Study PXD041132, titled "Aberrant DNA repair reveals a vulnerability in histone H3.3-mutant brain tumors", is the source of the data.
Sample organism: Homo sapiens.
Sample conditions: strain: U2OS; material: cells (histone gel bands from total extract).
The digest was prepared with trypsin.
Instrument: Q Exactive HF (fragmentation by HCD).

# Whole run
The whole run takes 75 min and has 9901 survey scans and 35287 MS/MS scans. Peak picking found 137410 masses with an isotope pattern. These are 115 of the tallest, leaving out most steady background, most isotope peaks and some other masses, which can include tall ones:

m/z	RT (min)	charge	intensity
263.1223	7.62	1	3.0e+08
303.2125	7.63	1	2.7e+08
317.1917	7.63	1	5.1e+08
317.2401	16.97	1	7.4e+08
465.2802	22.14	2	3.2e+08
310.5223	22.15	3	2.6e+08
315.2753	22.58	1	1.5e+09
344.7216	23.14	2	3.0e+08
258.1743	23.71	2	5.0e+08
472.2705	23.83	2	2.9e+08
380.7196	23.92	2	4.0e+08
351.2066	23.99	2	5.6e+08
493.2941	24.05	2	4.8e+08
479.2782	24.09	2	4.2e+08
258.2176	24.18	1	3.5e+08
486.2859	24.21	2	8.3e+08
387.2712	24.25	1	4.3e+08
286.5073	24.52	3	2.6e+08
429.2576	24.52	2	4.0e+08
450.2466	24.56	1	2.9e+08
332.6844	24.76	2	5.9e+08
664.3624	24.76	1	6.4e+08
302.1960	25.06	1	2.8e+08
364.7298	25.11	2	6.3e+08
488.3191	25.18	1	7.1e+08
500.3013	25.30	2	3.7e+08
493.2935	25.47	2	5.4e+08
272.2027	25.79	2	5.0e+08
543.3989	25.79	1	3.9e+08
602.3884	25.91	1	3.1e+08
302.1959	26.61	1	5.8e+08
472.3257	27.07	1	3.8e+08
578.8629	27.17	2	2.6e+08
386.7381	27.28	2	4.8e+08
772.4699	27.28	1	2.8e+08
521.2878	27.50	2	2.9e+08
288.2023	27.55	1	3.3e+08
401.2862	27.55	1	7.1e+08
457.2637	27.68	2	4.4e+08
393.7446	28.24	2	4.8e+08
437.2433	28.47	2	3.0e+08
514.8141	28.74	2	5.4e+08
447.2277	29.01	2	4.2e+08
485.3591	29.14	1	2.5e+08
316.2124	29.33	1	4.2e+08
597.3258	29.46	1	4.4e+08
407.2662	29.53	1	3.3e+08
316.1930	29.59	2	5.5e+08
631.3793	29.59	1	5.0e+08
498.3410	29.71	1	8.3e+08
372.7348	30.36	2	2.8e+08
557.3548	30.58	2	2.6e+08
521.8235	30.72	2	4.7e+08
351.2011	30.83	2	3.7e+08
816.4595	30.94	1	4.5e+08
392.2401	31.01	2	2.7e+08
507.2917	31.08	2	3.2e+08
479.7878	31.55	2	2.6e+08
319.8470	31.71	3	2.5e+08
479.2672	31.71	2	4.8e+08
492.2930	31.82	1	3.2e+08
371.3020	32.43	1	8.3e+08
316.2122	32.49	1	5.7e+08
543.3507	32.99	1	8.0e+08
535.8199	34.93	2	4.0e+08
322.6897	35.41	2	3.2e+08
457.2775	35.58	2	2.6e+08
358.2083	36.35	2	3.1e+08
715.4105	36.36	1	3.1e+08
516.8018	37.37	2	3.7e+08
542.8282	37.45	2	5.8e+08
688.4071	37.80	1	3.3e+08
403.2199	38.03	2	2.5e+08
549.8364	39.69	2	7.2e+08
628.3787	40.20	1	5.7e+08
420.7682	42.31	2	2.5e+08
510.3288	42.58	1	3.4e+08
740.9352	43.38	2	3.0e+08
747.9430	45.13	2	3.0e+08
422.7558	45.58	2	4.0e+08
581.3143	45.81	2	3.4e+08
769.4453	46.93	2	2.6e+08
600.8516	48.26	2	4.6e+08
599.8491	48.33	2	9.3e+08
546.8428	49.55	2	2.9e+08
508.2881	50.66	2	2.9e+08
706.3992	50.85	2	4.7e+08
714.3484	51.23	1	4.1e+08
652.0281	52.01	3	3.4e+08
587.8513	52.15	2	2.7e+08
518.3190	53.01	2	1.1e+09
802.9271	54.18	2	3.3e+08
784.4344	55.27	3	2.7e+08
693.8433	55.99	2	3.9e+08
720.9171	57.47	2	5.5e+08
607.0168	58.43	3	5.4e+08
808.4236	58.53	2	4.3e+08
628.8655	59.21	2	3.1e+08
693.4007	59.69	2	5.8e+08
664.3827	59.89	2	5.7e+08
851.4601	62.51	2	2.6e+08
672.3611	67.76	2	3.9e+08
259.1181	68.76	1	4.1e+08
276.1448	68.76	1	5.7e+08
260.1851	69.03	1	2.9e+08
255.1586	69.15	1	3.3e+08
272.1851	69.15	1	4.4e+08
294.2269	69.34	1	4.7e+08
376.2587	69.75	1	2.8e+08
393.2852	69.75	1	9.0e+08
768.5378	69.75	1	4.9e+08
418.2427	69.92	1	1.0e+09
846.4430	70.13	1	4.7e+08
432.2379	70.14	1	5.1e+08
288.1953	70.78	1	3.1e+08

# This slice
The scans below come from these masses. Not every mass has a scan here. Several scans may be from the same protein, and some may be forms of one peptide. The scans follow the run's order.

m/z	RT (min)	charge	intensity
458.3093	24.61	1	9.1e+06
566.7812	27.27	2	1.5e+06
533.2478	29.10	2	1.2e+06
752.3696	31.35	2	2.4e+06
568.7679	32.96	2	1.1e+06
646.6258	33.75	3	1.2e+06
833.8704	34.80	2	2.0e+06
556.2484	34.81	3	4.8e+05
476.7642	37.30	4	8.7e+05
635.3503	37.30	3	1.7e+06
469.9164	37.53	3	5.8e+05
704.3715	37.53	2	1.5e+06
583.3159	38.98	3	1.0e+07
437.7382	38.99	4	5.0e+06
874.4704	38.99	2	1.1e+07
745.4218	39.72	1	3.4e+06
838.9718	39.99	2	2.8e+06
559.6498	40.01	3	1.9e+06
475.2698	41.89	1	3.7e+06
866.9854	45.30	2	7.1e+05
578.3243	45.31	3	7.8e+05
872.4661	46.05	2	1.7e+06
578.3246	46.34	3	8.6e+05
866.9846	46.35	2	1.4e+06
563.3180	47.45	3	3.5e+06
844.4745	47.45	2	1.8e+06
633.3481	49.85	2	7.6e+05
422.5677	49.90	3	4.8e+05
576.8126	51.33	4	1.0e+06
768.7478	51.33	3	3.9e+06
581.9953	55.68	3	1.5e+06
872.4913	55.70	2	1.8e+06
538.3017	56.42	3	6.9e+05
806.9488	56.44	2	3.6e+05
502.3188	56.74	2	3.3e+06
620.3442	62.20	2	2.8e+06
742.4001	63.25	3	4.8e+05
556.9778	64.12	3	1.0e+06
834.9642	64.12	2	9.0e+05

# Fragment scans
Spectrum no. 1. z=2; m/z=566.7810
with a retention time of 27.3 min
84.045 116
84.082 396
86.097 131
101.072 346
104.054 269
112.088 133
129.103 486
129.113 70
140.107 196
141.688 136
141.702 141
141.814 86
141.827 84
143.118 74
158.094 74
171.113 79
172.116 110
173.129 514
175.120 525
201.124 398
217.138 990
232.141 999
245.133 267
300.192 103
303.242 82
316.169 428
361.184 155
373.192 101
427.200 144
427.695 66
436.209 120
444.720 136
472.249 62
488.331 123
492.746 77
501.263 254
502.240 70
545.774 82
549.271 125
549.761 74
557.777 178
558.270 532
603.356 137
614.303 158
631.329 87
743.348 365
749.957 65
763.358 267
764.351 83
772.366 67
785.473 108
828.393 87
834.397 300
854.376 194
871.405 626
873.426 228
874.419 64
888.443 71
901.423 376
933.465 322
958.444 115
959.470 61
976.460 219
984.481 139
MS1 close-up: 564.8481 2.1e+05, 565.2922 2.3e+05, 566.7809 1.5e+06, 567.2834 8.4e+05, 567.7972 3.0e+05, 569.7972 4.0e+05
First choice: MLQENREGR
Confidence: confident
Next best: -
Source protein: PDZ and LIM domain protein 2 (PDLIM2, Q96JY6)
Assignments:
175.120 y1
232.141 y2
361.184 y3
631.329 y5
316.169 y5 2+
444.720 y7 2+
501.263 y8 2+
245.133 b2
373.192 b3
502.240 b4
901.423 b7
958.444 b8
158.094 y1-NH3
614.303 y5-NH3
743.348 y6-NH3
871.405 y7-NH3
436.209 y7-NH3 2+
984.481 y8-NH3
492.746 y8-NH3 2+
217.138 a2
873.426 a7
557.777 p-H2O 2+
558.270 p-NH3 2+
84.045 Imm-E-H2O
86.097 Imm-L/I
101.072 Imm-Q
104.054 Imm-M
112.088 Imm-R-NH3
129.113 Imm-R
Probable co-eluting peptide: TVVAGSSDAAQK [z=2] - b2 201.124, b3 300.192, y8 763.358, y9 834.397, y10 933.465

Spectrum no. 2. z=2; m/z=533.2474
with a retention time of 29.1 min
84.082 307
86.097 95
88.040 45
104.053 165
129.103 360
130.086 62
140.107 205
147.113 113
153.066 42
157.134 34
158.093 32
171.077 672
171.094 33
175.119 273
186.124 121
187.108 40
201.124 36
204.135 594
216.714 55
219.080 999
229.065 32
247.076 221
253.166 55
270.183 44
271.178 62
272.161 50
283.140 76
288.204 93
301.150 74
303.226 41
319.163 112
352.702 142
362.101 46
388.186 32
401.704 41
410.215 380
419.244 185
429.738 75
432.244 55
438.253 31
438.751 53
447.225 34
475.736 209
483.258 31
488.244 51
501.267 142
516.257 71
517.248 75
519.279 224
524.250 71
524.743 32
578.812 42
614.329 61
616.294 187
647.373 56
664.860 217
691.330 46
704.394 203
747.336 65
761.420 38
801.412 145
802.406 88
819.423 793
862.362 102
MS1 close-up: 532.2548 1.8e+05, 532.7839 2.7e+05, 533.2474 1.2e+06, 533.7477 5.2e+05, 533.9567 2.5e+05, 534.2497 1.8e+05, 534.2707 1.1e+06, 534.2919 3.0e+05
First choice: DMN(+0.98)GKSLDGK
Confidence: confident
Next best: -
Source protein: RNA-binding motif protein, X chromosome (RBMX, P38159) (or a close relative)
Assignments:
147.113 y1
204.135 y2
319.163 y3
432.244 y4
519.279 y5
647.373 y6
704.394 y7
352.702 y7 2+
819.423 y8
410.215 y8 2+
475.736 y9 2+
247.076 b2
362.101 b3
747.336 b7
862.362 b8
129.103 y1-H2O
130.086 y1-NH3
186.124 y2-H2O
187.108 y2-NH3
301.150 y3-H2O
501.267 y5-H2O
801.412 y8-H2O
401.704 y8-NH3 2+
229.065 b2-H2O
88.040 a1
219.080 a2
201.124 SL internal
388.186 N(+0.98)GKS internal
84.082 Imm-K-NH3
86.097 Imm-L/I
104.053 Imm-M

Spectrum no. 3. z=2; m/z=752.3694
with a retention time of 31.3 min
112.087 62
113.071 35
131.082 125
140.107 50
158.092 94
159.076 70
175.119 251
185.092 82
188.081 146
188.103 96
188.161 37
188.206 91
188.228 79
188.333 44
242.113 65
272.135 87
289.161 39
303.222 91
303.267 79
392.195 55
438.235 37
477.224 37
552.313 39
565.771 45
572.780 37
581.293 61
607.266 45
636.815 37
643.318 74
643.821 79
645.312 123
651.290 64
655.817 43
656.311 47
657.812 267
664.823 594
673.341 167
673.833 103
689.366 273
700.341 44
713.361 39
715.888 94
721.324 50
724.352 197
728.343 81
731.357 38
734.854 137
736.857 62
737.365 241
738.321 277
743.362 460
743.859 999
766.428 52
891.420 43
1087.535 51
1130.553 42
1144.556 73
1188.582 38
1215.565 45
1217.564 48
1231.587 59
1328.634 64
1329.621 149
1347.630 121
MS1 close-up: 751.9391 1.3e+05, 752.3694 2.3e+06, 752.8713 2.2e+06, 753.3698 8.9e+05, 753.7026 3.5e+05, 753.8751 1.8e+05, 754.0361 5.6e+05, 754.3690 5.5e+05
First choice: SAPSGPVR(+14.02)SSSGMGGR
Confidence: fairly confident
Next best: -
Source protein: RNA-binding motif protein, X chromosome (RBMX, P38159)
Assignments:
175.119 y1
289.161 y3
477.224 y5
651.290 y7
738.321 y8
581.293 y12 2+
673.341 y14 2+
159.076 b2
766.428 b8
1215.565 b13
636.815 b14 2+
1329.621 b15
158.092 y1-NH3
272.135 y3-NH3
891.420 y9-NH3
1087.535 y11-NH3
1144.556 y12-NH3
572.780 y12-NH3 2+
1231.587 y13-NH3
1328.634 y14-NH3
664.823 y14-NH3 2+
700.341 y15-NH3 2+
656.311 b15-H2O 2+
131.082 a2
743.362 p-H2O 2+
743.859 p-NH3 2+
185.092 PS internal
242.113 PSG internal
438.235 PSGPV internal
112.087 Imm-R-NH3

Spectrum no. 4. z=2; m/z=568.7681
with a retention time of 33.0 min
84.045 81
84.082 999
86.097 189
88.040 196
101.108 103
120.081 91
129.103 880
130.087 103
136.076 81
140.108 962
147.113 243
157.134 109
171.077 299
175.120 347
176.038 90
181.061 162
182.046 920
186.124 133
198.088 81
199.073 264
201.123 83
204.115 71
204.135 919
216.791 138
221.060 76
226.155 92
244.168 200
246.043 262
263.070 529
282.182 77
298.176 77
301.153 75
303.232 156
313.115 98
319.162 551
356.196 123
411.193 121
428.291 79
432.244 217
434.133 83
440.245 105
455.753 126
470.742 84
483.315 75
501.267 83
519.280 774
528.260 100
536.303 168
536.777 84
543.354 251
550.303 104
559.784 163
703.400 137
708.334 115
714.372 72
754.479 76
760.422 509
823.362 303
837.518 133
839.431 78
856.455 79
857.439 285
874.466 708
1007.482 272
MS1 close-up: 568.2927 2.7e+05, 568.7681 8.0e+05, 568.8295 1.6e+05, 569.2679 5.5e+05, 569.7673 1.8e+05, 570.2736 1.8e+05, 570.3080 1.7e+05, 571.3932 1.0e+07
Against scan 2, the neutral mass is about 71.04 Da heavier. Recurring here: scan 2's y1, y2, y3, y4 and y5.
First choice: DM(+15.99)NGK(+56.03)SLDGK
Confidence: fairly confident
Next best: -
Source protein: RNA-binding motif protein, X chromosome (RBMX, P38159) (or a close relative)
Assignments:
147.113 y1
204.135 y2
319.162 y3
432.244 y4
519.280 y5
703.400 y6
760.422 y7
874.466 y8
263.070 b2
434.133 b4
129.103 y1-H2O
130.087 y1-NH3
186.124 y2-H2O
301.153 y3-H2O
501.267 y5-H2O
856.455 y8-H2O
857.439 y8-NH3
199.073 b2-CH4SO
313.115 b3-CH4SO
88.040 a1
356.196 NGK(+56.03) internal
84.082 Imm-K-NH3
86.097 Imm-L/I
101.108 Imm-K

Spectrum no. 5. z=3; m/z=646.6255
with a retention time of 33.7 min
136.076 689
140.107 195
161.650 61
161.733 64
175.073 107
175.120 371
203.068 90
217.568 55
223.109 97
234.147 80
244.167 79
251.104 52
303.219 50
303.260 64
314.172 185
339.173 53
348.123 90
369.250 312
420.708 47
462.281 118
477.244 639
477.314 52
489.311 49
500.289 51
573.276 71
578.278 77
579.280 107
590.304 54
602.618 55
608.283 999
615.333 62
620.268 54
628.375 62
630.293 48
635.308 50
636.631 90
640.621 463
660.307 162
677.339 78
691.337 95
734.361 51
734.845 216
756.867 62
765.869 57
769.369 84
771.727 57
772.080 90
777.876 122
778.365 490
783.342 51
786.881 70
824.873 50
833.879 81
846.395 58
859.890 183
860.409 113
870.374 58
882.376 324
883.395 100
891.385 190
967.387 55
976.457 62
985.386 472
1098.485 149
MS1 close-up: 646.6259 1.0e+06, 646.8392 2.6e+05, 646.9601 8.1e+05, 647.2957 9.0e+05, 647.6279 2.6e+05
First choice: DSYSSSRSDLYSSGRDR
Confidence: confident
Next best: -
Source protein: RNA-binding motif protein, X chromosome (RBMX, P38159)
Assignments:
175.120 y1
590.304 y5
677.339 y6
339.173 y6 2+
420.708 y7 2+
477.244 y8 2+
578.278 y10 2+
786.881 y14 2+
579.280 y15 3+
608.283 y16 3+
203.068 b2
783.342 b7
870.374 b8
985.386 b9
1098.485 b10
824.873 b15 2+
882.376 b16 2+
573.276 y5-NH3
660.307 y6-NH3
691.337 y12-NH3 2+
734.361 y13-H2O 2+
734.845 y13-NH3 2+
777.876 y14-H2O 2+
778.365 y14-NH3 2+
859.890 y15-NH3 2+
348.123 b3-H2O
967.387 b9-H2O
175.073 a2
640.621 p-H2O 3+
223.109 SY-CO internal
251.104 SY internal
136.076 Imm-Y

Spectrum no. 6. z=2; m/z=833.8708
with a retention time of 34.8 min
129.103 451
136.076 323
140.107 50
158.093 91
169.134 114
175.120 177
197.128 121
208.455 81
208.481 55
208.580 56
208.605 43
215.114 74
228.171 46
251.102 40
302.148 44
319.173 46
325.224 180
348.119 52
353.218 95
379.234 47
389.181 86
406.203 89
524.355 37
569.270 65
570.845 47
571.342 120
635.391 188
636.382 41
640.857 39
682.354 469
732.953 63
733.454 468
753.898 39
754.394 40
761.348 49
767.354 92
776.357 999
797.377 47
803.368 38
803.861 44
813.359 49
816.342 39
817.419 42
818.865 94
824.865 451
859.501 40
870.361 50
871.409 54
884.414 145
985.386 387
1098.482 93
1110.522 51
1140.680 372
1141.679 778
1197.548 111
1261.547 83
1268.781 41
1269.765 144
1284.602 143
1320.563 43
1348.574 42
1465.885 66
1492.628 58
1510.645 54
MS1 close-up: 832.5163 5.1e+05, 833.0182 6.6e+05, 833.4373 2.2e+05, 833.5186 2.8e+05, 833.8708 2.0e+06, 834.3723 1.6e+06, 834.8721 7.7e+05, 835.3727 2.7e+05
Against scan 5, the neutral mass is about 271.13 Da lighter. The peaks in common include that scan's b8, b9, b10 and y1. Moved by the same mass: that scan's y5 to 319.173 (y3 here), y6 to 406.203 (y4 here).
First choice: DSYSSSRSDLYSSGR
Confidence: confident
Next best: -
Source protein: RNA-binding motif protein, X chromosome (RBMX, P38159)
Assignments:
175.120 y1
319.173 y3
406.203 y4
569.270 y5
682.354 y6
797.377 y7
884.414 y8
776.357 y14 2+
870.361 b8
985.386 b9
1098.482 b10
1261.547 b11
1348.574 b12
1492.628 b14
158.093 y1-NH3
215.114 y2-NH3
302.148 y3-NH3
389.181 y4-NH3
1110.522 y10-NH3
1197.548 y11-NH3
1284.602 y12-NH3
767.354 y14-H2O 2+
348.119 b3-H2O
824.865 p-H2O 2+
251.102 SY internal
136.076 Imm-Y

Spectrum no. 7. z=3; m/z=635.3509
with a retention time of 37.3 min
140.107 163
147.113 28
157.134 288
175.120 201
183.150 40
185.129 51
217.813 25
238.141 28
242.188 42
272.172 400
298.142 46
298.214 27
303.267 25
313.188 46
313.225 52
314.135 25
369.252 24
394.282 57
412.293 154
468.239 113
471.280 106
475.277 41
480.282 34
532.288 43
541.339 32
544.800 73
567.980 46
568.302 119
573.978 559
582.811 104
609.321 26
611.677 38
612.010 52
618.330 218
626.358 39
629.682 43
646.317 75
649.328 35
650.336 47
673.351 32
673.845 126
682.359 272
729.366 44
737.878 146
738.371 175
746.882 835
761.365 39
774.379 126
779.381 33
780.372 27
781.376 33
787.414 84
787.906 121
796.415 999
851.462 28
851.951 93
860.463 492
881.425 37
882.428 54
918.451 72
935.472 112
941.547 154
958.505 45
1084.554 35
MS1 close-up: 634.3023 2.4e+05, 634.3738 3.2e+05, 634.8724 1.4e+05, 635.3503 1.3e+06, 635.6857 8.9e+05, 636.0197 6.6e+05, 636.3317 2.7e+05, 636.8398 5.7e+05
First choice: AIKVEQATKPSFESGRR
Confidence: confident
Next best: -
Source protein: RNA-binding motif protein, X chromosome (RBMX, P38159)
Assignments:
175.120 y1
475.277 y4
238.141 y4 2+
935.472 y8
468.239 y8 2+
532.288 y9 2+
582.811 y10 2+
618.330 y11 2+
682.359 y12 2+
746.882 y13 2+
796.415 y14 2+
860.463 y15 2+
573.978 y15 3+
611.677 y16 3+
185.129 b2
313.225 b3
412.293 b4
541.339 b5
787.414 b15 2+
918.451 y8-NH3
609.321 y11-H2O 2+
673.351 y12-H2O 2+
673.845 y12-NH3 2+
737.878 y13-H2O 2+
738.371 y13-NH3 2+
787.906 y14-NH3 2+
851.462 y15-H2O 2+
851.951 y15-NH3 2+
394.282 b4-H2O
157.134 a2
629.682 p-NH3 3+
242.188 IK internal
313.188 KPS internal
612.010 y16 3+ isotope

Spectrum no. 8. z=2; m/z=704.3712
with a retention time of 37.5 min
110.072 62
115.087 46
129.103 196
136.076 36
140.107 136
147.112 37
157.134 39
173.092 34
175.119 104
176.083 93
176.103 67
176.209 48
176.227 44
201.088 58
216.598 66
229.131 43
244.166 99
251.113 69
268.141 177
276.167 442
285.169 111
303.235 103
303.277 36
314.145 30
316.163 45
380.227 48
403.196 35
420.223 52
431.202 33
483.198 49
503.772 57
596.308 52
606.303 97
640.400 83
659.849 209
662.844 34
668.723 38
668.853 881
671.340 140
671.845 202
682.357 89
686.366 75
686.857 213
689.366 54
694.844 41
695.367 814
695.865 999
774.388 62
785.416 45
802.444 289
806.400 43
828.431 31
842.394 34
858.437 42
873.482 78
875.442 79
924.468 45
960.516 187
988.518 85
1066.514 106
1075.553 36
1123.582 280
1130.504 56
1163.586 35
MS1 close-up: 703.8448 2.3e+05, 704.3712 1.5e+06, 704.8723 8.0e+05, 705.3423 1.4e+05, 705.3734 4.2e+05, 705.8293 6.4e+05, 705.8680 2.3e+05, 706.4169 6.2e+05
First choice: QRYSAPATLSSRA
Confidence: confident
Next best: -
Source protein: PDZ and LIM domain protein 2 (PDLIM2, Q96JY6)
Assignments:
420.223 y4
802.444 y8
873.482 y9
960.516 y10
1123.582 y11
285.169 b2
606.303 b5
774.388 b7
875.442 b8
988.518 b9
1075.553 b10
659.849 b12 2+
229.131 y2-NH3
316.163 y3-NH3
403.196 y4-NH3
785.416 y8-NH3
268.141 b2-NH3
431.202 b3-NH3
695.367 p-H2O 2+
695.865 p-NH3 2+
173.092 AT internal
136.076 Imm-Y

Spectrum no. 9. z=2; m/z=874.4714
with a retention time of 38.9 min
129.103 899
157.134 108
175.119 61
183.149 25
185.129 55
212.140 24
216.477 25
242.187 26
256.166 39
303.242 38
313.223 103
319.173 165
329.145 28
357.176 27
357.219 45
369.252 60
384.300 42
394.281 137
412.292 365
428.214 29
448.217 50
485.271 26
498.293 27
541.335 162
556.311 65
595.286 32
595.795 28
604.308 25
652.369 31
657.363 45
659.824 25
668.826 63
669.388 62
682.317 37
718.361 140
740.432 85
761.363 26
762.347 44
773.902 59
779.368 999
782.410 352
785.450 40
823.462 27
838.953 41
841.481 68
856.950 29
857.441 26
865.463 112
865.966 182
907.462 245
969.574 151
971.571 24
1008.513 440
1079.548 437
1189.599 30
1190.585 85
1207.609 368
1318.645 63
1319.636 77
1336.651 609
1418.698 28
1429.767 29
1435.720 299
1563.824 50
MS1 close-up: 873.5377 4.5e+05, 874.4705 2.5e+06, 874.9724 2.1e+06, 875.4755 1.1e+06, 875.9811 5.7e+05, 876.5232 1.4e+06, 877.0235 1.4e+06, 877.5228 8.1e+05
Relative to scan 7, this peptide measures about 156.10 Da lighter. Shared peaks include that scan's b2, b3, b4, b5 and y1. Moved by the same mass, divided by the ion's charge: scan 7's y4 to 319.173 (y3 here), y8 to 779.368 (y7 here), y12 2+ to 604.308 (y11 2+ here), y13 2+ to 668.826 (y12 2+ here), y14 2+ to 718.361 (y13 2+ here).
First choice: AIKVEQATKPSFESGR
Confidence: confident
Next best: -
Source protein: RNA-binding motif protein, X chromosome (RBMX, P38159)
Assignments:
175.119 y1
319.173 y3
448.217 y4
595.286 y5
682.317 y6
779.368 y7
907.462 y8
1008.513 y9
1079.548 y10
1207.609 y11
604.308 y11 2+
1336.651 y12
668.826 y12 2+
1435.720 y13
718.361 y13 2+
1563.824 y14
782.410 y14 2+
838.953 y15 2+
185.129 b2
313.223 b3
412.292 b4
541.335 b5
669.388 b6
740.432 b7
841.481 b8
969.574 b9
1429.767 b13
761.363 y7-H2O
762.347 y7-NH3
1189.599 y11-H2O
1190.585 y11-NH3
595.795 y11-NH3 2+
1318.645 y12-H2O
1319.636 y12-NH3
659.824 y12-H2O 2+
1418.698 y13-NH3
773.902 y14-NH3 2+
394.281 b4-H2O
652.369 b6-NH3
823.462 b8-H2O
157.134 a2
384.300 a4
865.463 p-H2O 2+
865.966 p-NH3 2+
242.187 IK internal
329.145 EQA internal
357.176 VEQ internal
428.214 VEQA internal
485.271 KVEQ internal

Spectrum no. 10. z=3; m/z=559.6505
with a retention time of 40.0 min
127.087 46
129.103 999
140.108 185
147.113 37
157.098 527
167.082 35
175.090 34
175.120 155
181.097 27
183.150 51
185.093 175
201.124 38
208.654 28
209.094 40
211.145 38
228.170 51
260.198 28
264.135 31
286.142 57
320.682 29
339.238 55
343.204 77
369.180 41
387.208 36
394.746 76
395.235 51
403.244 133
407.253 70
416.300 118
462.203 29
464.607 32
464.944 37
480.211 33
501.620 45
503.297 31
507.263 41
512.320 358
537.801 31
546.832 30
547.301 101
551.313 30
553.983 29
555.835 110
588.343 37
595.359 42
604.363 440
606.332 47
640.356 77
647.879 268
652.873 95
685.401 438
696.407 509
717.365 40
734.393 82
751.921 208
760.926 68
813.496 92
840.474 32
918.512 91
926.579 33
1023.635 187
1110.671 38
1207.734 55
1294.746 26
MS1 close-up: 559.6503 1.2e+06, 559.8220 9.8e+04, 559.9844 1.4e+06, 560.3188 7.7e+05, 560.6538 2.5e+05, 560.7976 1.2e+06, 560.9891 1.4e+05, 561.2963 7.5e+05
First choice: GVEPSPSPIKPGDIKR
Confidence: confident
Next best: -
Source protein: Ubiquitin recognition factor in ER-associated degradation protein 1 (UFD1, Q92890)
Assignments:
175.120 y1
416.300 y3
208.654 y3 2+
588.343 y5
685.401 y6
343.204 y6 2+
813.496 y7
407.253 y7 2+
926.579 y8
1023.635 y9
512.320 y9 2+
1110.671 y10
555.835 y10 2+
604.363 y11 2+
1294.746 y12
647.879 y12 2+
696.407 y13 2+
464.607 y13 3+
760.926 y14 2+
157.098 b2
286.142 b3
751.921 b15 2+
546.832 y10-H2O 2+
595.359 y11-H2O 2+
129.103 a2
167.082 PS-H2O internal
183.150 PI-CO internal
185.093 PS internal
211.145 PI internal
339.238 PIK internal
369.180 PSPS internal
464.944 y13 3+ isotope

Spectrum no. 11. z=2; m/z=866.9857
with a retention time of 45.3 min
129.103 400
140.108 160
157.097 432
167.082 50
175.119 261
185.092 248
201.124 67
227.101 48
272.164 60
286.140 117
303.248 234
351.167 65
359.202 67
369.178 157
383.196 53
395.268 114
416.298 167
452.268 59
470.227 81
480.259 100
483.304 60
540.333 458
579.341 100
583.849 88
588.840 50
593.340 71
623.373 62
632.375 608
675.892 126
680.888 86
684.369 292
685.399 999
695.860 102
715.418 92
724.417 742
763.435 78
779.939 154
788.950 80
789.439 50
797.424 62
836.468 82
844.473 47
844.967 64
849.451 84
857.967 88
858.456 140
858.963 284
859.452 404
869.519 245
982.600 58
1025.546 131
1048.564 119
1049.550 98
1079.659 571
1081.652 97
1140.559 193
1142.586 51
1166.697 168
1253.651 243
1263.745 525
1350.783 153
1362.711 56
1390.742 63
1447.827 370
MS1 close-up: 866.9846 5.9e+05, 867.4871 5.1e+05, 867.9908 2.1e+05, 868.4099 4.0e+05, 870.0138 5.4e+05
Compared with scan 10, this peptide measures about 56.03 Da heavier. Recurring here: that scan's b2, b3, y1, y3 and y6. Shifted by that mass, divided by the ion's charge: scan 10's b15 2+ to 779.939, y7 to 869.519, y8 to 982.600, y9 to 1079.659, y9 2+ to 540.333.
First choice: GVEPSPSPIK(+56.03)PGDIKR
Confidence: fairly confident
Next best: -
Source protein: Ubiquitin recognition factor in ER-associated degradation protein 1 (UFD1, Q92890)
Assignments:
175.119 y1
416.298 y3
685.399 y6
869.519 y7
982.600 y8
1079.659 y9
540.333 y9 2+
1166.697 y10
583.849 y10 2+
1263.745 y11
632.375 y11 2+
1350.783 y12
675.892 y12 2+
1447.827 y13
724.417 y13 2+
157.097 b2
286.140 b3
383.196 b4
470.227 b5
1048.564 b10
779.939 b15 2+
623.373 y11-H2O 2+
715.418 y13-H2O 2+
129.103 a2
167.082 PS-H2O internal
185.092 PS internal
227.101 EP internal
369.178 PSPS internal
395.268 PIK(+56.03) internal

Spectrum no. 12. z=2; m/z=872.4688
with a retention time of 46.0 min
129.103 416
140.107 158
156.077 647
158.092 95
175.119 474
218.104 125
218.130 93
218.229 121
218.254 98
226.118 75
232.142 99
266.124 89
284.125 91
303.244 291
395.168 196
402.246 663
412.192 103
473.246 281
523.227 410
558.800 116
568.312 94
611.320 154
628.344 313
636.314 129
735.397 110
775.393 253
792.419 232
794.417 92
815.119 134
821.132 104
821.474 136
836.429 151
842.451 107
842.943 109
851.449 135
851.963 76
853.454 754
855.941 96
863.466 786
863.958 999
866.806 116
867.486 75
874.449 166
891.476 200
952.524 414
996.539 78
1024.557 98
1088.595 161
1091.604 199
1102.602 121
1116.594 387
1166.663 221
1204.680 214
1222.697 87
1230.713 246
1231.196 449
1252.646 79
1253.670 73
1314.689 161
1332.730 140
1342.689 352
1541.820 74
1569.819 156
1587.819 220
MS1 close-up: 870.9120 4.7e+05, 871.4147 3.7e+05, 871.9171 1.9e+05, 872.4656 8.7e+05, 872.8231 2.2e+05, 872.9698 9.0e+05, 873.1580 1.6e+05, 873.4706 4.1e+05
First choice: (+42.01)-SQHQLRVPQPEGLGR
Confidence: confident
Next best: -
Source protein: Isoform 4 of Plectin (PLEC, Q15149-4)
Assignments:
175.119 y1
232.142 y2
402.246 y4
628.344 y6
853.454 y8
952.524 y9
395.168 b3
523.227 b4
636.314 b5
792.419 b6
891.476 b7
1116.594 b9
558.800 b9 2+
1342.689 b11
1569.819 b14
158.092 y1-NH3
611.320 y6-NH3
836.429 y8-NH3
1091.604 y10-NH3
1204.680 y11-NH3
1332.730 y12-NH3
735.397 y13-NH3 2+
775.393 b6-NH3
874.449 b7-NH3
1088.595 a9
1314.689 a11
1541.820 a14
863.466 p-H2O 2+
863.958 p-NH3 2+
226.118 PQ internal
266.124 QH internal
284.125 PEG internal

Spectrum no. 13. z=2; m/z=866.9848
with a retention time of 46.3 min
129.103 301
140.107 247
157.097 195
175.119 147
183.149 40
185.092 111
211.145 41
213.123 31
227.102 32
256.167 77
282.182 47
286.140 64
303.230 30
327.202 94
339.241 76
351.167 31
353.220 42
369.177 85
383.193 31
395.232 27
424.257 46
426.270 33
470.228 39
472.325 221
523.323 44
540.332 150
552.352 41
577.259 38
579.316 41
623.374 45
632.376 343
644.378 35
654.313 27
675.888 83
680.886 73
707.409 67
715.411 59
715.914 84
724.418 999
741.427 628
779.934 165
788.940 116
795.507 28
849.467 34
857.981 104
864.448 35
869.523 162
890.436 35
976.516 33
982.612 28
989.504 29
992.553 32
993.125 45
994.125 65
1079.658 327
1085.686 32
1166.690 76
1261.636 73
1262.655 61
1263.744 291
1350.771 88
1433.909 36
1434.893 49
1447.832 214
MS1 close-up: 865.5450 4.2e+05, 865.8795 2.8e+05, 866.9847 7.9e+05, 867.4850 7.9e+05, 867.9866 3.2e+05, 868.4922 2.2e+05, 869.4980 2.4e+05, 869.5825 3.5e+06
Same precursor as scan 11. A modification may sit on another residue here, which would move the fragments between the two sites. The peaks in common include that scan's y9 2+, y10, y11, y11 2+, y12, y12 2+, y13 and y13 2+.
First choice: GVEPSPSPIKPGDIK(+56.03)R
Confidence: fairly confident
Next best: -
Source protein: Ubiquitin recognition factor in ER-associated degradation protein 1 (UFD1, Q92890)
Assignments:
175.119 y1
472.325 y3
644.378 y5
741.427 y6
869.523 y7
982.612 y8
1079.658 y9
540.332 y9 2+
1166.690 y10
1263.744 y11
632.376 y11 2+
1350.771 y12
675.888 y12 2+
1447.832 y13
724.418 y13 2+
788.940 y14 2+
157.097 b2
286.140 b3
383.193 b4
470.228 b5
654.313 b7
864.448 b9
1261.636 b13
779.934 b15 2+
623.374 y11-H2O 2+
715.411 y13-H2O 2+
129.103 a2
857.981 p-H2O 2+
183.149 PI-CO internal
185.092 PS internal
211.145 PI internal
227.102 EP internal
339.241 PIK internal
369.177 PSPS internal
395.232 PSPI internal
426.270 SPIK internal
523.323 PSPIK internal
579.316 PSPSPI internal
715.914 y13-H2O 2+ isotope

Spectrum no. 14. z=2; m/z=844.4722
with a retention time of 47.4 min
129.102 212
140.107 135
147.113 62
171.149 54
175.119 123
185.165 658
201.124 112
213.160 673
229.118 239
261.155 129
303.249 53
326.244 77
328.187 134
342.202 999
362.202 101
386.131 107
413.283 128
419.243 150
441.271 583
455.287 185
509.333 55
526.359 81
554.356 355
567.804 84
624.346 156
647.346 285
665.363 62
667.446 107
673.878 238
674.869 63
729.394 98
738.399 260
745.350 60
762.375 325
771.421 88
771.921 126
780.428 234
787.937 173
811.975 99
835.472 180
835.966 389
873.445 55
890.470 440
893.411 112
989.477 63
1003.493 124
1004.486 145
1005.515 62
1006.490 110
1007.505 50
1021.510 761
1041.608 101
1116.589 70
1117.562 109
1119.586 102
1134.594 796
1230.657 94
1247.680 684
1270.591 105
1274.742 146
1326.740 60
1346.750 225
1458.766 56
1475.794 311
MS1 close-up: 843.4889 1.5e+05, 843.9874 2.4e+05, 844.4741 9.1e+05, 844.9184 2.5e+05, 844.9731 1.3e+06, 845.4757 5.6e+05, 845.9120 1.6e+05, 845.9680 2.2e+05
First choice: IVEVLLMKDRETNK
Confidence: confident
Next best: -
Source protein: RNA-binding motif protein, X chromosome (RBMX, P38159) (or a close relative)
Assignments:
147.113 y1
261.155 y2
362.202 y3
647.346 y5
762.375 y6
890.470 y7
1021.510 y8
1134.594 y9
567.804 y9 2+
1247.680 y10
624.346 y10 2+
1346.750 y11
673.878 y11 2+
1475.794 y12
738.399 y12 2+
787.937 y13 2+
213.160 b2
342.202 b3
441.271 b4
554.356 b5
667.446 b6
1041.608 b9
1326.740 b11
771.421 b13 2+
129.102 y1-H2O
745.350 y6-NH3
873.445 y7-NH3
1003.493 y8-H2O
1004.486 y8-NH3
1116.589 y9-H2O
1117.562 y9-NH3
1230.657 y10-NH3
665.363 y11-NH3 2+
1458.766 y12-NH3
729.394 y12-H2O 2+
185.165 a2
526.359 a5
835.472 p-H2O 2+
835.966 p-NH3 2+
201.124 VE-CO internal
229.118 VE internal
326.244 VLL internal
328.187 VEV internal
455.287 EVLL internal
771.921 b13 2+ isotope

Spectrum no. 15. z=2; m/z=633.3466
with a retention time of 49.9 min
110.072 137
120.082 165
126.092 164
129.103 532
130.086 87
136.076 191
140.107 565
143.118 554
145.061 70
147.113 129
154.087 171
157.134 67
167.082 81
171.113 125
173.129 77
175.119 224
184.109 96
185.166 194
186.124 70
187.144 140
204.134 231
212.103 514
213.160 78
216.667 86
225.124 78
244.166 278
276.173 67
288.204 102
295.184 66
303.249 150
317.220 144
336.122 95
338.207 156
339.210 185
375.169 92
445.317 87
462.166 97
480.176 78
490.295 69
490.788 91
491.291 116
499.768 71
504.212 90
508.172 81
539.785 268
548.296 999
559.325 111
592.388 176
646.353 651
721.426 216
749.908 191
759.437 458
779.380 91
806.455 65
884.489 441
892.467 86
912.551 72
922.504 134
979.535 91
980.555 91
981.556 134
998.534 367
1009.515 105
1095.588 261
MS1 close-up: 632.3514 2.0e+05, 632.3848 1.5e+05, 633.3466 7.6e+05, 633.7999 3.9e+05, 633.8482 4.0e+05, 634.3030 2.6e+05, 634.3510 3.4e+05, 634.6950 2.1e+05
First choice: GIPNYEFKLGK
Confidence: confident
Next best: -
Source protein: Ubiquitin recognition factor in ER-associated degradation protein 1 (UFD1, Q92890)
Assignments:
147.113 y1
204.134 y2
317.220 y3
445.317 y4
592.388 y5
721.426 y6
884.489 y7
998.534 y8
499.768 y8 2+
1095.588 y9
548.296 y9 2+
171.113 b2
129.103 y1-H2O
130.086 y1-NH3
186.124 y2-H2O
539.785 y9-NH3 2+
143.118 a2
375.169 PNY internal
504.212 PNYE internal
120.082 Imm-F
136.076 Imm-Y

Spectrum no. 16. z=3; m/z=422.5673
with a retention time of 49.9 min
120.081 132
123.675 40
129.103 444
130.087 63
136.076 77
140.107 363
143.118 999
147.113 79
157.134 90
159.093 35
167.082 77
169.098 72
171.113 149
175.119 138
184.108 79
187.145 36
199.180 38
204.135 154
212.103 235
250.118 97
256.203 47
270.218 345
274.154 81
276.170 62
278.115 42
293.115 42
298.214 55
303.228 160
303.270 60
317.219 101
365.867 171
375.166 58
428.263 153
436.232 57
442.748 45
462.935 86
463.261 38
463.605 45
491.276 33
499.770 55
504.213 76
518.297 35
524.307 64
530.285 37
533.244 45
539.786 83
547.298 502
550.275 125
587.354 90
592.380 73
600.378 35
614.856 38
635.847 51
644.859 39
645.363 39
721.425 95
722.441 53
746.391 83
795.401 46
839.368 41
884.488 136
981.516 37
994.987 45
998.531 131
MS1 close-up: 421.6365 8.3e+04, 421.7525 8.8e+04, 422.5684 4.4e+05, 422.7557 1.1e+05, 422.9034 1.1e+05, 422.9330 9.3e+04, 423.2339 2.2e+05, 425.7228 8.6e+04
The same neutral mass as scan 15, at another charge and at about the same time. Shared peaks include scan 15's y1, y2, y3, y5, y6, y7, y8 and y8 2+.
First choice: GIPNYEFKLGK
Confidence: confident
Next best: -
Source protein: Ubiquitin recognition factor in ER-associated degradation protein 1 (UFD1, Q92890)
Assignments:
147.113 y1
204.135 y2
317.219 y3
592.380 y5
721.425 y6
884.488 y7
442.748 y7 2+
998.531 y8
499.770 y8 2+
365.867 y9 3+
171.113 b2
129.103 y1-H2O
130.087 y1-NH3
539.786 y9-NH3 2+
143.118 a2
375.166 PNY internal
504.213 PNYE internal
518.297 EFKL internal
120.081 Imm-F
136.076 Imm-Y

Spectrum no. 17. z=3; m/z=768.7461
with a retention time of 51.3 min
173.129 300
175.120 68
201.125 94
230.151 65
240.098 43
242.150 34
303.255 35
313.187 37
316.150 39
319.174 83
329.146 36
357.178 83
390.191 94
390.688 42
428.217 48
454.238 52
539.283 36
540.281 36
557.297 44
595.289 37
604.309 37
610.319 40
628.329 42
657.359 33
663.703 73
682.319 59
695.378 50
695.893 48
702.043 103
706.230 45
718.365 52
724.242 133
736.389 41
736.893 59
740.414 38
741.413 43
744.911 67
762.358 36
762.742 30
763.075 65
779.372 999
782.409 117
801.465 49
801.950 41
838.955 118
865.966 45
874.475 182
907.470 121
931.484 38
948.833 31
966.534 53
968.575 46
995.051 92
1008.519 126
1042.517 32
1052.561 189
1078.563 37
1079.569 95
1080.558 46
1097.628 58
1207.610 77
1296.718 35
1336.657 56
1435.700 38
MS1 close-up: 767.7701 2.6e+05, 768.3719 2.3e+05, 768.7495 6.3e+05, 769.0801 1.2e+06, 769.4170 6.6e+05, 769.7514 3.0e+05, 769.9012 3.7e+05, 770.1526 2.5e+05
Against scan 9, the neutral mass is about 556.29 Da heavier. Shared peaks include scan 9's y9, y10, y11, y11 2+, y12, y13 2+, y14 2+ and y15 2+. Moved by the same mass: that scan's b2 to 741.413 (b7 here), b4 to 968.575 (b9 here), b5 to 1097.628 (b10 here), b7 to 1296.718 (b12 here).
First choice: SLDGK(+56.03)AIKVEQATKPSFESGR
Confidence: fairly confident
Next best: -
Source protein: RNA-binding motif protein, X chromosome (RBMX, P38159)
Assignments:
175.120 y1
319.174 y3
595.289 y5
682.319 y6
779.372 y7
390.191 y7 2+
907.470 y8
454.238 y8 2+
1008.519 y9
1079.569 y10
540.281 y10 2+
1207.610 y11
604.309 y11 2+
1336.657 y12
718.365 y13 2+
782.409 y14 2+
838.955 y15 2+
874.475 y16 2+
966.534 y17 2+
995.051 y18 2+
663.703 y18 3+
1052.561 y19 2+
702.043 y19 3+
201.125 b2
316.150 b3
557.297 b5
628.329 b6
741.413 b7
968.575 b9
1097.628 b10
1296.718 b12
865.966 y16-NH3 2+
539.283 b5-H2O
610.319 b6-H2O
173.129 a2
762.742 p-H2O 3+
763.075 p-NH3 3+
230.151 TK internal
242.150 GK(+56.03) internal
313.187 GK(+56.03)A internal
329.146 EQA internal
357.178 DGK(+56.03) internal
428.217 DGK(+56.03)A internal

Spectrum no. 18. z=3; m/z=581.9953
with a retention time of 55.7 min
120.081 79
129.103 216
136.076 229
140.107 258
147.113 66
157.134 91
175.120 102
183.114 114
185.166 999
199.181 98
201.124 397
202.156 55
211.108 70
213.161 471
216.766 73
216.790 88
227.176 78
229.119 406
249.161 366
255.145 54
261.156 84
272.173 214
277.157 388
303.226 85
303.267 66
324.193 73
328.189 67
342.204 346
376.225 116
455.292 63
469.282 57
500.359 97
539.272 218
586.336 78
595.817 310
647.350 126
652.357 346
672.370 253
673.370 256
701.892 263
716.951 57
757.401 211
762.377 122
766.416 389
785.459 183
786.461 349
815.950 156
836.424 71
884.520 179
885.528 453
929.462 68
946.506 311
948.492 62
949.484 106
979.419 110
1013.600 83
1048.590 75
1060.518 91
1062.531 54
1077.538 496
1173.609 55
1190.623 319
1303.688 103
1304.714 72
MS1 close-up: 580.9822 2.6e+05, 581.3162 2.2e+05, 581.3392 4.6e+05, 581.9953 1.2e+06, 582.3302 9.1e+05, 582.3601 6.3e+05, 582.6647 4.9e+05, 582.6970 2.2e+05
Relative to scan 14, this peptide measures about 56.03 Da heavier. Recurring here: scan 14's b2, b3, y1, y2, y5 and y6. Moved by the same mass, divided by the ion's charge: scan 14's y7 to 946.506, y8 to 1077.538, y9 to 1190.623, y9 2+ to 595.817, y10 2+ to 652.357.
First choice: IVEVLLMK(+56.03)DRETNK
Confidence: fairly confident
Next best: -
Source protein: RNA-binding motif protein, X chromosome (RBMX, P38159) (or a close relative)
Assignments:
147.113 y1
261.156 y2
647.350 y5
762.377 y6
946.506 y7
1077.538 y8
539.272 y8 2+
1190.623 y9
595.817 y9 2+
652.357 y10 2+
701.892 y11 2+
766.416 y12 2+
815.950 y13 2+
213.161 b2
342.204 b3
129.103 y1-H2O
1060.518 y8-NH3
757.401 y12-H2O 2+
324.193 b3-H2O
185.166 a2
199.181 LL-CO internal
201.124 VE-CO internal
211.108 VE-H2O internal
227.176 LL internal
229.119 VE internal
328.189 VEV internal

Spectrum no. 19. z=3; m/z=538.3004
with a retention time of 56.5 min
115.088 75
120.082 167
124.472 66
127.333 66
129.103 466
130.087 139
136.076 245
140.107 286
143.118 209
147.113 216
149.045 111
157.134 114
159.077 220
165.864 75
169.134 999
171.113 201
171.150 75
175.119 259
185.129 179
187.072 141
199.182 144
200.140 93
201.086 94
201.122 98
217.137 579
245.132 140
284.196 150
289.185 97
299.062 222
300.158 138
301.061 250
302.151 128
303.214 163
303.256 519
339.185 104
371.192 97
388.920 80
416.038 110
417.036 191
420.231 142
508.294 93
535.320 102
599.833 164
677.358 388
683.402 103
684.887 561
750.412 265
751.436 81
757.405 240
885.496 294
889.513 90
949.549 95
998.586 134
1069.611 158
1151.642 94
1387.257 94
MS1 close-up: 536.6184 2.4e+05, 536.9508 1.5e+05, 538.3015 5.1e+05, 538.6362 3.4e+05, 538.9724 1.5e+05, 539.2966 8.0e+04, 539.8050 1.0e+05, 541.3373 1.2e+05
First choice: LMGLEALKSHIMAAK
Confidence: confident
Next best: -
Source protein: T-complex protein 1 subunit epsilon (CCT5, P48643)
Assignments:
147.113 y1
289.185 y3
420.231 y4
757.405 y7
885.496 y8
998.586 y9
1069.611 y10
535.320 y10 2+
599.833 y11 2+
684.887 y13 2+
750.412 y14 2+
245.132 b2
302.151 b3
129.103 y1-H2O
130.087 y1-NH3
200.140 y2-H2O
201.122 y2-NH3
217.137 a2
300.158 GLE internal
371.192 GLEA internal

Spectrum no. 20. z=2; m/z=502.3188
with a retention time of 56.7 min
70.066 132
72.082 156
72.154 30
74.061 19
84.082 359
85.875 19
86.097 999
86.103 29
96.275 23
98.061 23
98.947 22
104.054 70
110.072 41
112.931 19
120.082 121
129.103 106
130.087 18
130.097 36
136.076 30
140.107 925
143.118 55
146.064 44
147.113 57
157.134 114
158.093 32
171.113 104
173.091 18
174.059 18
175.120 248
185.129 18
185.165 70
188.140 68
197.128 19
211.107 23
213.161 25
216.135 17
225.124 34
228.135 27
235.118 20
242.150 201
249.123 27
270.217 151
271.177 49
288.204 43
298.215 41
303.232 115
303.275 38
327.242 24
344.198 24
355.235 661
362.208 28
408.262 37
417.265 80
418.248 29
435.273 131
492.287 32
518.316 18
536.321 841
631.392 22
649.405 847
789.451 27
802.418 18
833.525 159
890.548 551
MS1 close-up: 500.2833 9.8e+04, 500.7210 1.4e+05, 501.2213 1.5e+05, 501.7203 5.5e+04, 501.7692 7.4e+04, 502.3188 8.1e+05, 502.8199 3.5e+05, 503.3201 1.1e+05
First choice: LGK(+56.03)ITFIR
Confidence: fairly confident
Next best: -
Source protein: Ubiquitin recognition factor in ER-associated degradation protein 1 (UFD1, Q92890)
Assignments:
175.120 y1
288.204 y2
435.273 y3
536.321 y4
649.405 y5
833.525 y6
417.265 y6 2+
890.548 y7
171.113 b2
355.235 b3
158.093 y1-NH3
271.177 y2-NH3
418.248 y3-NH3
518.316 y4-H2O
631.392 y5-H2O
408.262 y6-H2O 2+
143.118 a2
327.242 a3
242.150 GK(+56.03) internal
249.123 TF internal
270.217 K(+56.03)I-CO internal
298.215 K(+56.03)I internal
344.198 ITF-H2O internal
362.208 ITF internal
74.061 Imm-T
86.097 Imm-L/I
120.082 Imm-F

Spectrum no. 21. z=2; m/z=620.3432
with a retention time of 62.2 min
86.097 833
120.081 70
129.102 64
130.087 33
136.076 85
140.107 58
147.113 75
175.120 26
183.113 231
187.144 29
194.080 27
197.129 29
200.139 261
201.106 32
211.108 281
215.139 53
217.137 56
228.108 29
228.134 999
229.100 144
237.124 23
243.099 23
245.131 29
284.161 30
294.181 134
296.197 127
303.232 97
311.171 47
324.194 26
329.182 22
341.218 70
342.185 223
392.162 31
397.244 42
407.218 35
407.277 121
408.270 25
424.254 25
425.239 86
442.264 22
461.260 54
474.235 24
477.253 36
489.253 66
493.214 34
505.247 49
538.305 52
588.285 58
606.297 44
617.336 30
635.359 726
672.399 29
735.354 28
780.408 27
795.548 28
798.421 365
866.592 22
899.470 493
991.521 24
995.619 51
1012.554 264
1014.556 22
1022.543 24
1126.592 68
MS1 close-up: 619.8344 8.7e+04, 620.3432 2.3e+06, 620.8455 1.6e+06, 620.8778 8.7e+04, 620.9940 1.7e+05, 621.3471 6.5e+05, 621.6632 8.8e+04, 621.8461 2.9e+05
First choice: LNITYPMLFK
Confidence: confident
Next best: -
Source protein: Ubiquitin recognition factor in ER-associated degradation protein 1 (UFD1, Q92890)
Assignments:
147.113 y1
294.181 y2
538.305 y4
635.359 y5
798.421 y6
899.470 y7
1012.554 y8
1126.592 y9
228.134 b2
341.218 b3
442.264 b4
129.102 y1-H2O
130.087 y1-NH3
211.108 b2-NH3
324.194 b3-NH3
424.254 b4-H2O
425.239 b4-NH3
200.139 a2
187.144 IT-CO internal
197.129 IT-H2O internal
201.106 PM-CO internal
215.139 IT internal
217.137 ML-CO internal
229.100 PM internal
245.131 ML internal
311.171 NIT-H2O internal
329.182 NIT internal
342.185 PML internal
392.162 YPM internal
489.253 PMLF internal
493.214 TYPM internal
505.247 YPML internal
86.097 Imm-L/I
120.081 Imm-F
136.076 Imm-Y

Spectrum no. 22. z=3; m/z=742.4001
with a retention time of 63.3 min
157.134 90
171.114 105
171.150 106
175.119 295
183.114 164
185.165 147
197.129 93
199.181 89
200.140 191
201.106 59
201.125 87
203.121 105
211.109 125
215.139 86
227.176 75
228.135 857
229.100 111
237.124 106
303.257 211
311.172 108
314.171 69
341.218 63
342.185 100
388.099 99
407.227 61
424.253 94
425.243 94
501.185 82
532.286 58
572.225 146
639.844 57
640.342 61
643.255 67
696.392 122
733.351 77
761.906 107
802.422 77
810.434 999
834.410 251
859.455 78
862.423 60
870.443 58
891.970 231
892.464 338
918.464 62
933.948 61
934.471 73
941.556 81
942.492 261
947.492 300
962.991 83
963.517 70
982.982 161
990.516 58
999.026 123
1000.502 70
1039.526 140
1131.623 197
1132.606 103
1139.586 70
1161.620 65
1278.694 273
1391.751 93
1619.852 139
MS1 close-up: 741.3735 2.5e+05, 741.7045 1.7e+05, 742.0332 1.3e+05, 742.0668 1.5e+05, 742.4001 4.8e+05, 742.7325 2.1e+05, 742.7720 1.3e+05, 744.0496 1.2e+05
First choice: LNITYPMLFK(+56.03)LTNKNSDR as its M+1 isotope
Confidence: fairly confident
Next best: -
Source protein: Ubiquitin recognition factor in ER-associated degradation protein 1 (UFD1, Q92890)
Assignments:
175.119 y1
733.351 y6
834.410 y7
947.492 y8
1131.623 y9
1278.694 y10
639.844 y10 2+
1391.751 y11
696.392 y11 2+
761.906 y12 2+
1619.852 y13
810.434 y13 2+
891.970 y14 2+
942.492 y15 2+
999.026 y16 2+
228.135 b2
341.218 b3
990.516 y16-NH3 2+
211.109 b2-NH3
424.253 b4-H2O
425.243 b4-NH3
200.140 a2
197.129 IT-H2O internal
201.106 PM-CO internal
215.139 IT internal
229.100 PM internal
342.185 PML internal
640.342 y10 2+ isotope
892.464 y14 2+ isotope

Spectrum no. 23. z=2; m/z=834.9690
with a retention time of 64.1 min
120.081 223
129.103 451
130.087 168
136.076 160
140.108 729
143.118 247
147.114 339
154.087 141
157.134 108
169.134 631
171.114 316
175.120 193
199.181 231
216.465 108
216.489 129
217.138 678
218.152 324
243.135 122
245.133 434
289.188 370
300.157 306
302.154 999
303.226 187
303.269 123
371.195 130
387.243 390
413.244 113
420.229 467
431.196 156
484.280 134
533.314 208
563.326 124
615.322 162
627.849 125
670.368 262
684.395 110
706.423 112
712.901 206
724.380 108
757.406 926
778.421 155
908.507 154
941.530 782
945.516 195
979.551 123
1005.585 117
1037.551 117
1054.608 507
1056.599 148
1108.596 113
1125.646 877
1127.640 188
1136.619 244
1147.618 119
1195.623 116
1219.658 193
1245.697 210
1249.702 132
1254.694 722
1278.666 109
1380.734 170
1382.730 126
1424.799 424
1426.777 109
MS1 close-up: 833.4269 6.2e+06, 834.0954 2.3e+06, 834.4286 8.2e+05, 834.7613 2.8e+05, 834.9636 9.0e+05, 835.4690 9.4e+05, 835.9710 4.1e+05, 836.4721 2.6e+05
Against scan 19, the neutral mass is about 56.04 Da heavier. Shared peaks include scan 19's b2, b3, y1, y3, y4 and y7. Moved by the same mass, divided by the ion's charge: scan 19's y8 to 941.530, y9 to 1054.608, y10 to 1125.646, y11 2+ to 627.849, y13 2+ to 712.901.
First choice: LMGLEALK(+56.03)SHIMAAK
Confidence: fairly confident
Next best: -
Source protein: T-complex protein 1 subunit epsilon (CCT5, P48643)
Assignments:
147.114 y1
218.152 y2
289.188 y3
420.229 y4
533.314 y5
670.368 y6
757.406 y7
941.530 y8
1054.608 y9
1125.646 y10
563.326 y10 2+
1254.694 y11
627.849 y11 2+
684.395 y12 2+
1424.799 y13
712.901 y13 2+
778.421 y14 2+
245.133 b2
302.154 b3
615.322 b6
1136.619 b10
1249.702 b11
1380.734 b12
129.103 y1-H2O
130.087 y1-NH3
217.138 a2
143.118 GL-CO internal
171.114 GL internal
243.135 LE internal
300.157 GLE internal
371.195 GLEA internal
431.196 MGLE internal

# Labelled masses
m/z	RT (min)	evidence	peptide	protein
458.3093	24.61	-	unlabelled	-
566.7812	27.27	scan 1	MLQENREGR	PDLIM2
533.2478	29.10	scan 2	DMN(+0.98)GKSLDGK	RBMX (or a close relative)
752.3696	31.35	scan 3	SAPSGPVR(+14.02)SSSGMGGR	RBMX
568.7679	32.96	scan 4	DM(+15.99)NGK(+56.03)SLDGK	RBMX (or a close relative)
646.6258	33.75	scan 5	DSYSSSRSDLYSSGRDR	RBMX
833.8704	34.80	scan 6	DSYSSSRSDLYSSGR	RBMX
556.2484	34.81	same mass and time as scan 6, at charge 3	DSYSSSRSDLYSSGR	RBMX
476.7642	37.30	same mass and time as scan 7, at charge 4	AIKVEQATKPSFESGRR	RBMX
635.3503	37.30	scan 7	AIKVEQATKPSFESGRR	RBMX
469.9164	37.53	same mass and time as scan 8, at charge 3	QRYSAPATLSSRA	PDLIM2
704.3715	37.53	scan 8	QRYSAPATLSSRA	PDLIM2
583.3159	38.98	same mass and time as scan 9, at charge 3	AIKVEQATKPSFESGR	RBMX
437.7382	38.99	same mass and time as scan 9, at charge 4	AIKVEQATKPSFESGR	RBMX
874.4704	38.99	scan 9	AIKVEQATKPSFESGR	RBMX
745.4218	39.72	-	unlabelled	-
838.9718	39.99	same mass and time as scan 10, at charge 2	GVEPSPSPIKPGDIKR	UFD1
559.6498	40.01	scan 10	GVEPSPSPIKPGDIKR	UFD1
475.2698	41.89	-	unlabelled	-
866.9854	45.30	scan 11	GVEPSPSPIK(+56.03)PGDIKR	UFD1
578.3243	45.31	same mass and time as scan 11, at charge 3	GVEPSPSPIK(+56.03)PGDIKR	UFD1
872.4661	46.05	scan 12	(+42.01)-SQHQLRVPQPEGLGR	PLEC
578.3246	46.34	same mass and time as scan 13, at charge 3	GVEPSPSPIKPGDIK(+56.03)R	UFD1
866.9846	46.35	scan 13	GVEPSPSPIKPGDIK(+56.03)R	UFD1
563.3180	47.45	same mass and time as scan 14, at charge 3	IVEVLLMKDRETNK	RBMX (or a close relative)
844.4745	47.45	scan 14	IVEVLLMKDRETNK	RBMX (or a close relative)
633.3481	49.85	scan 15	GIPNYEFKLGK	UFD1
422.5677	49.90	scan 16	GIPNYEFKLGK	UFD1
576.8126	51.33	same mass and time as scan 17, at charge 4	SLDGK(+56.03)AIKVEQATKPSFESGR	RBMX
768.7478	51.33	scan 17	SLDGK(+56.03)AIKVEQATKPSFESGR	RBMX
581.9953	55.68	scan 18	IVEVLLMK(+56.03)DRETNK	RBMX (or a close relative)
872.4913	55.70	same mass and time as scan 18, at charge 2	IVEVLLMK(+56.03)DRETNK	RBMX (or a close relative)
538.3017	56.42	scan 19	LMGLEALKSHIMAAK	CCT5
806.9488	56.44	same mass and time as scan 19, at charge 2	LMGLEALKSHIMAAK	CCT5
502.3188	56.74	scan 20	LGK(+56.03)ITFIR	UFD1
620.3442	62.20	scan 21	LNITYPMLFK	UFD1
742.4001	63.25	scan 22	LNITYPMLFK(+56.03)LTNKNSDR as its M+1 isotope	UFD1
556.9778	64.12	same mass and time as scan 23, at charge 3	LMGLEALK(+56.03)SHIMAAK	CCT5
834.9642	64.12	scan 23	LMGLEALK(+56.03)SHIMAAK	CCT5

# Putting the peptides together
- Scans 1 and 8: 2 peptides of PDZ and LIM domain protein 2 (PDLIM2, Q96JY6). These scans cover residues 225-233 and 340-352 of its 352 residues.
- Scans 2, 3, 4, 5, 6, 7, 9, 14, 17 and 18: 8 peptides of RNA-binding motif protein, X chromosome (RBMX, P38159). These scans cover residues 34-47, 68-94, 165-180 and 325-341 of its 391 residues. 2 of the peptides could also come from a close relative.
- Scans 10, 11, 13, 15, 16, 20, 21 and 22: 5 peptides of Ubiquitin recognition factor in ER-associated degradation protein 1 (UFD1, Q92890). These scans cover residues 59-76 and 241-272 of its 307 residues.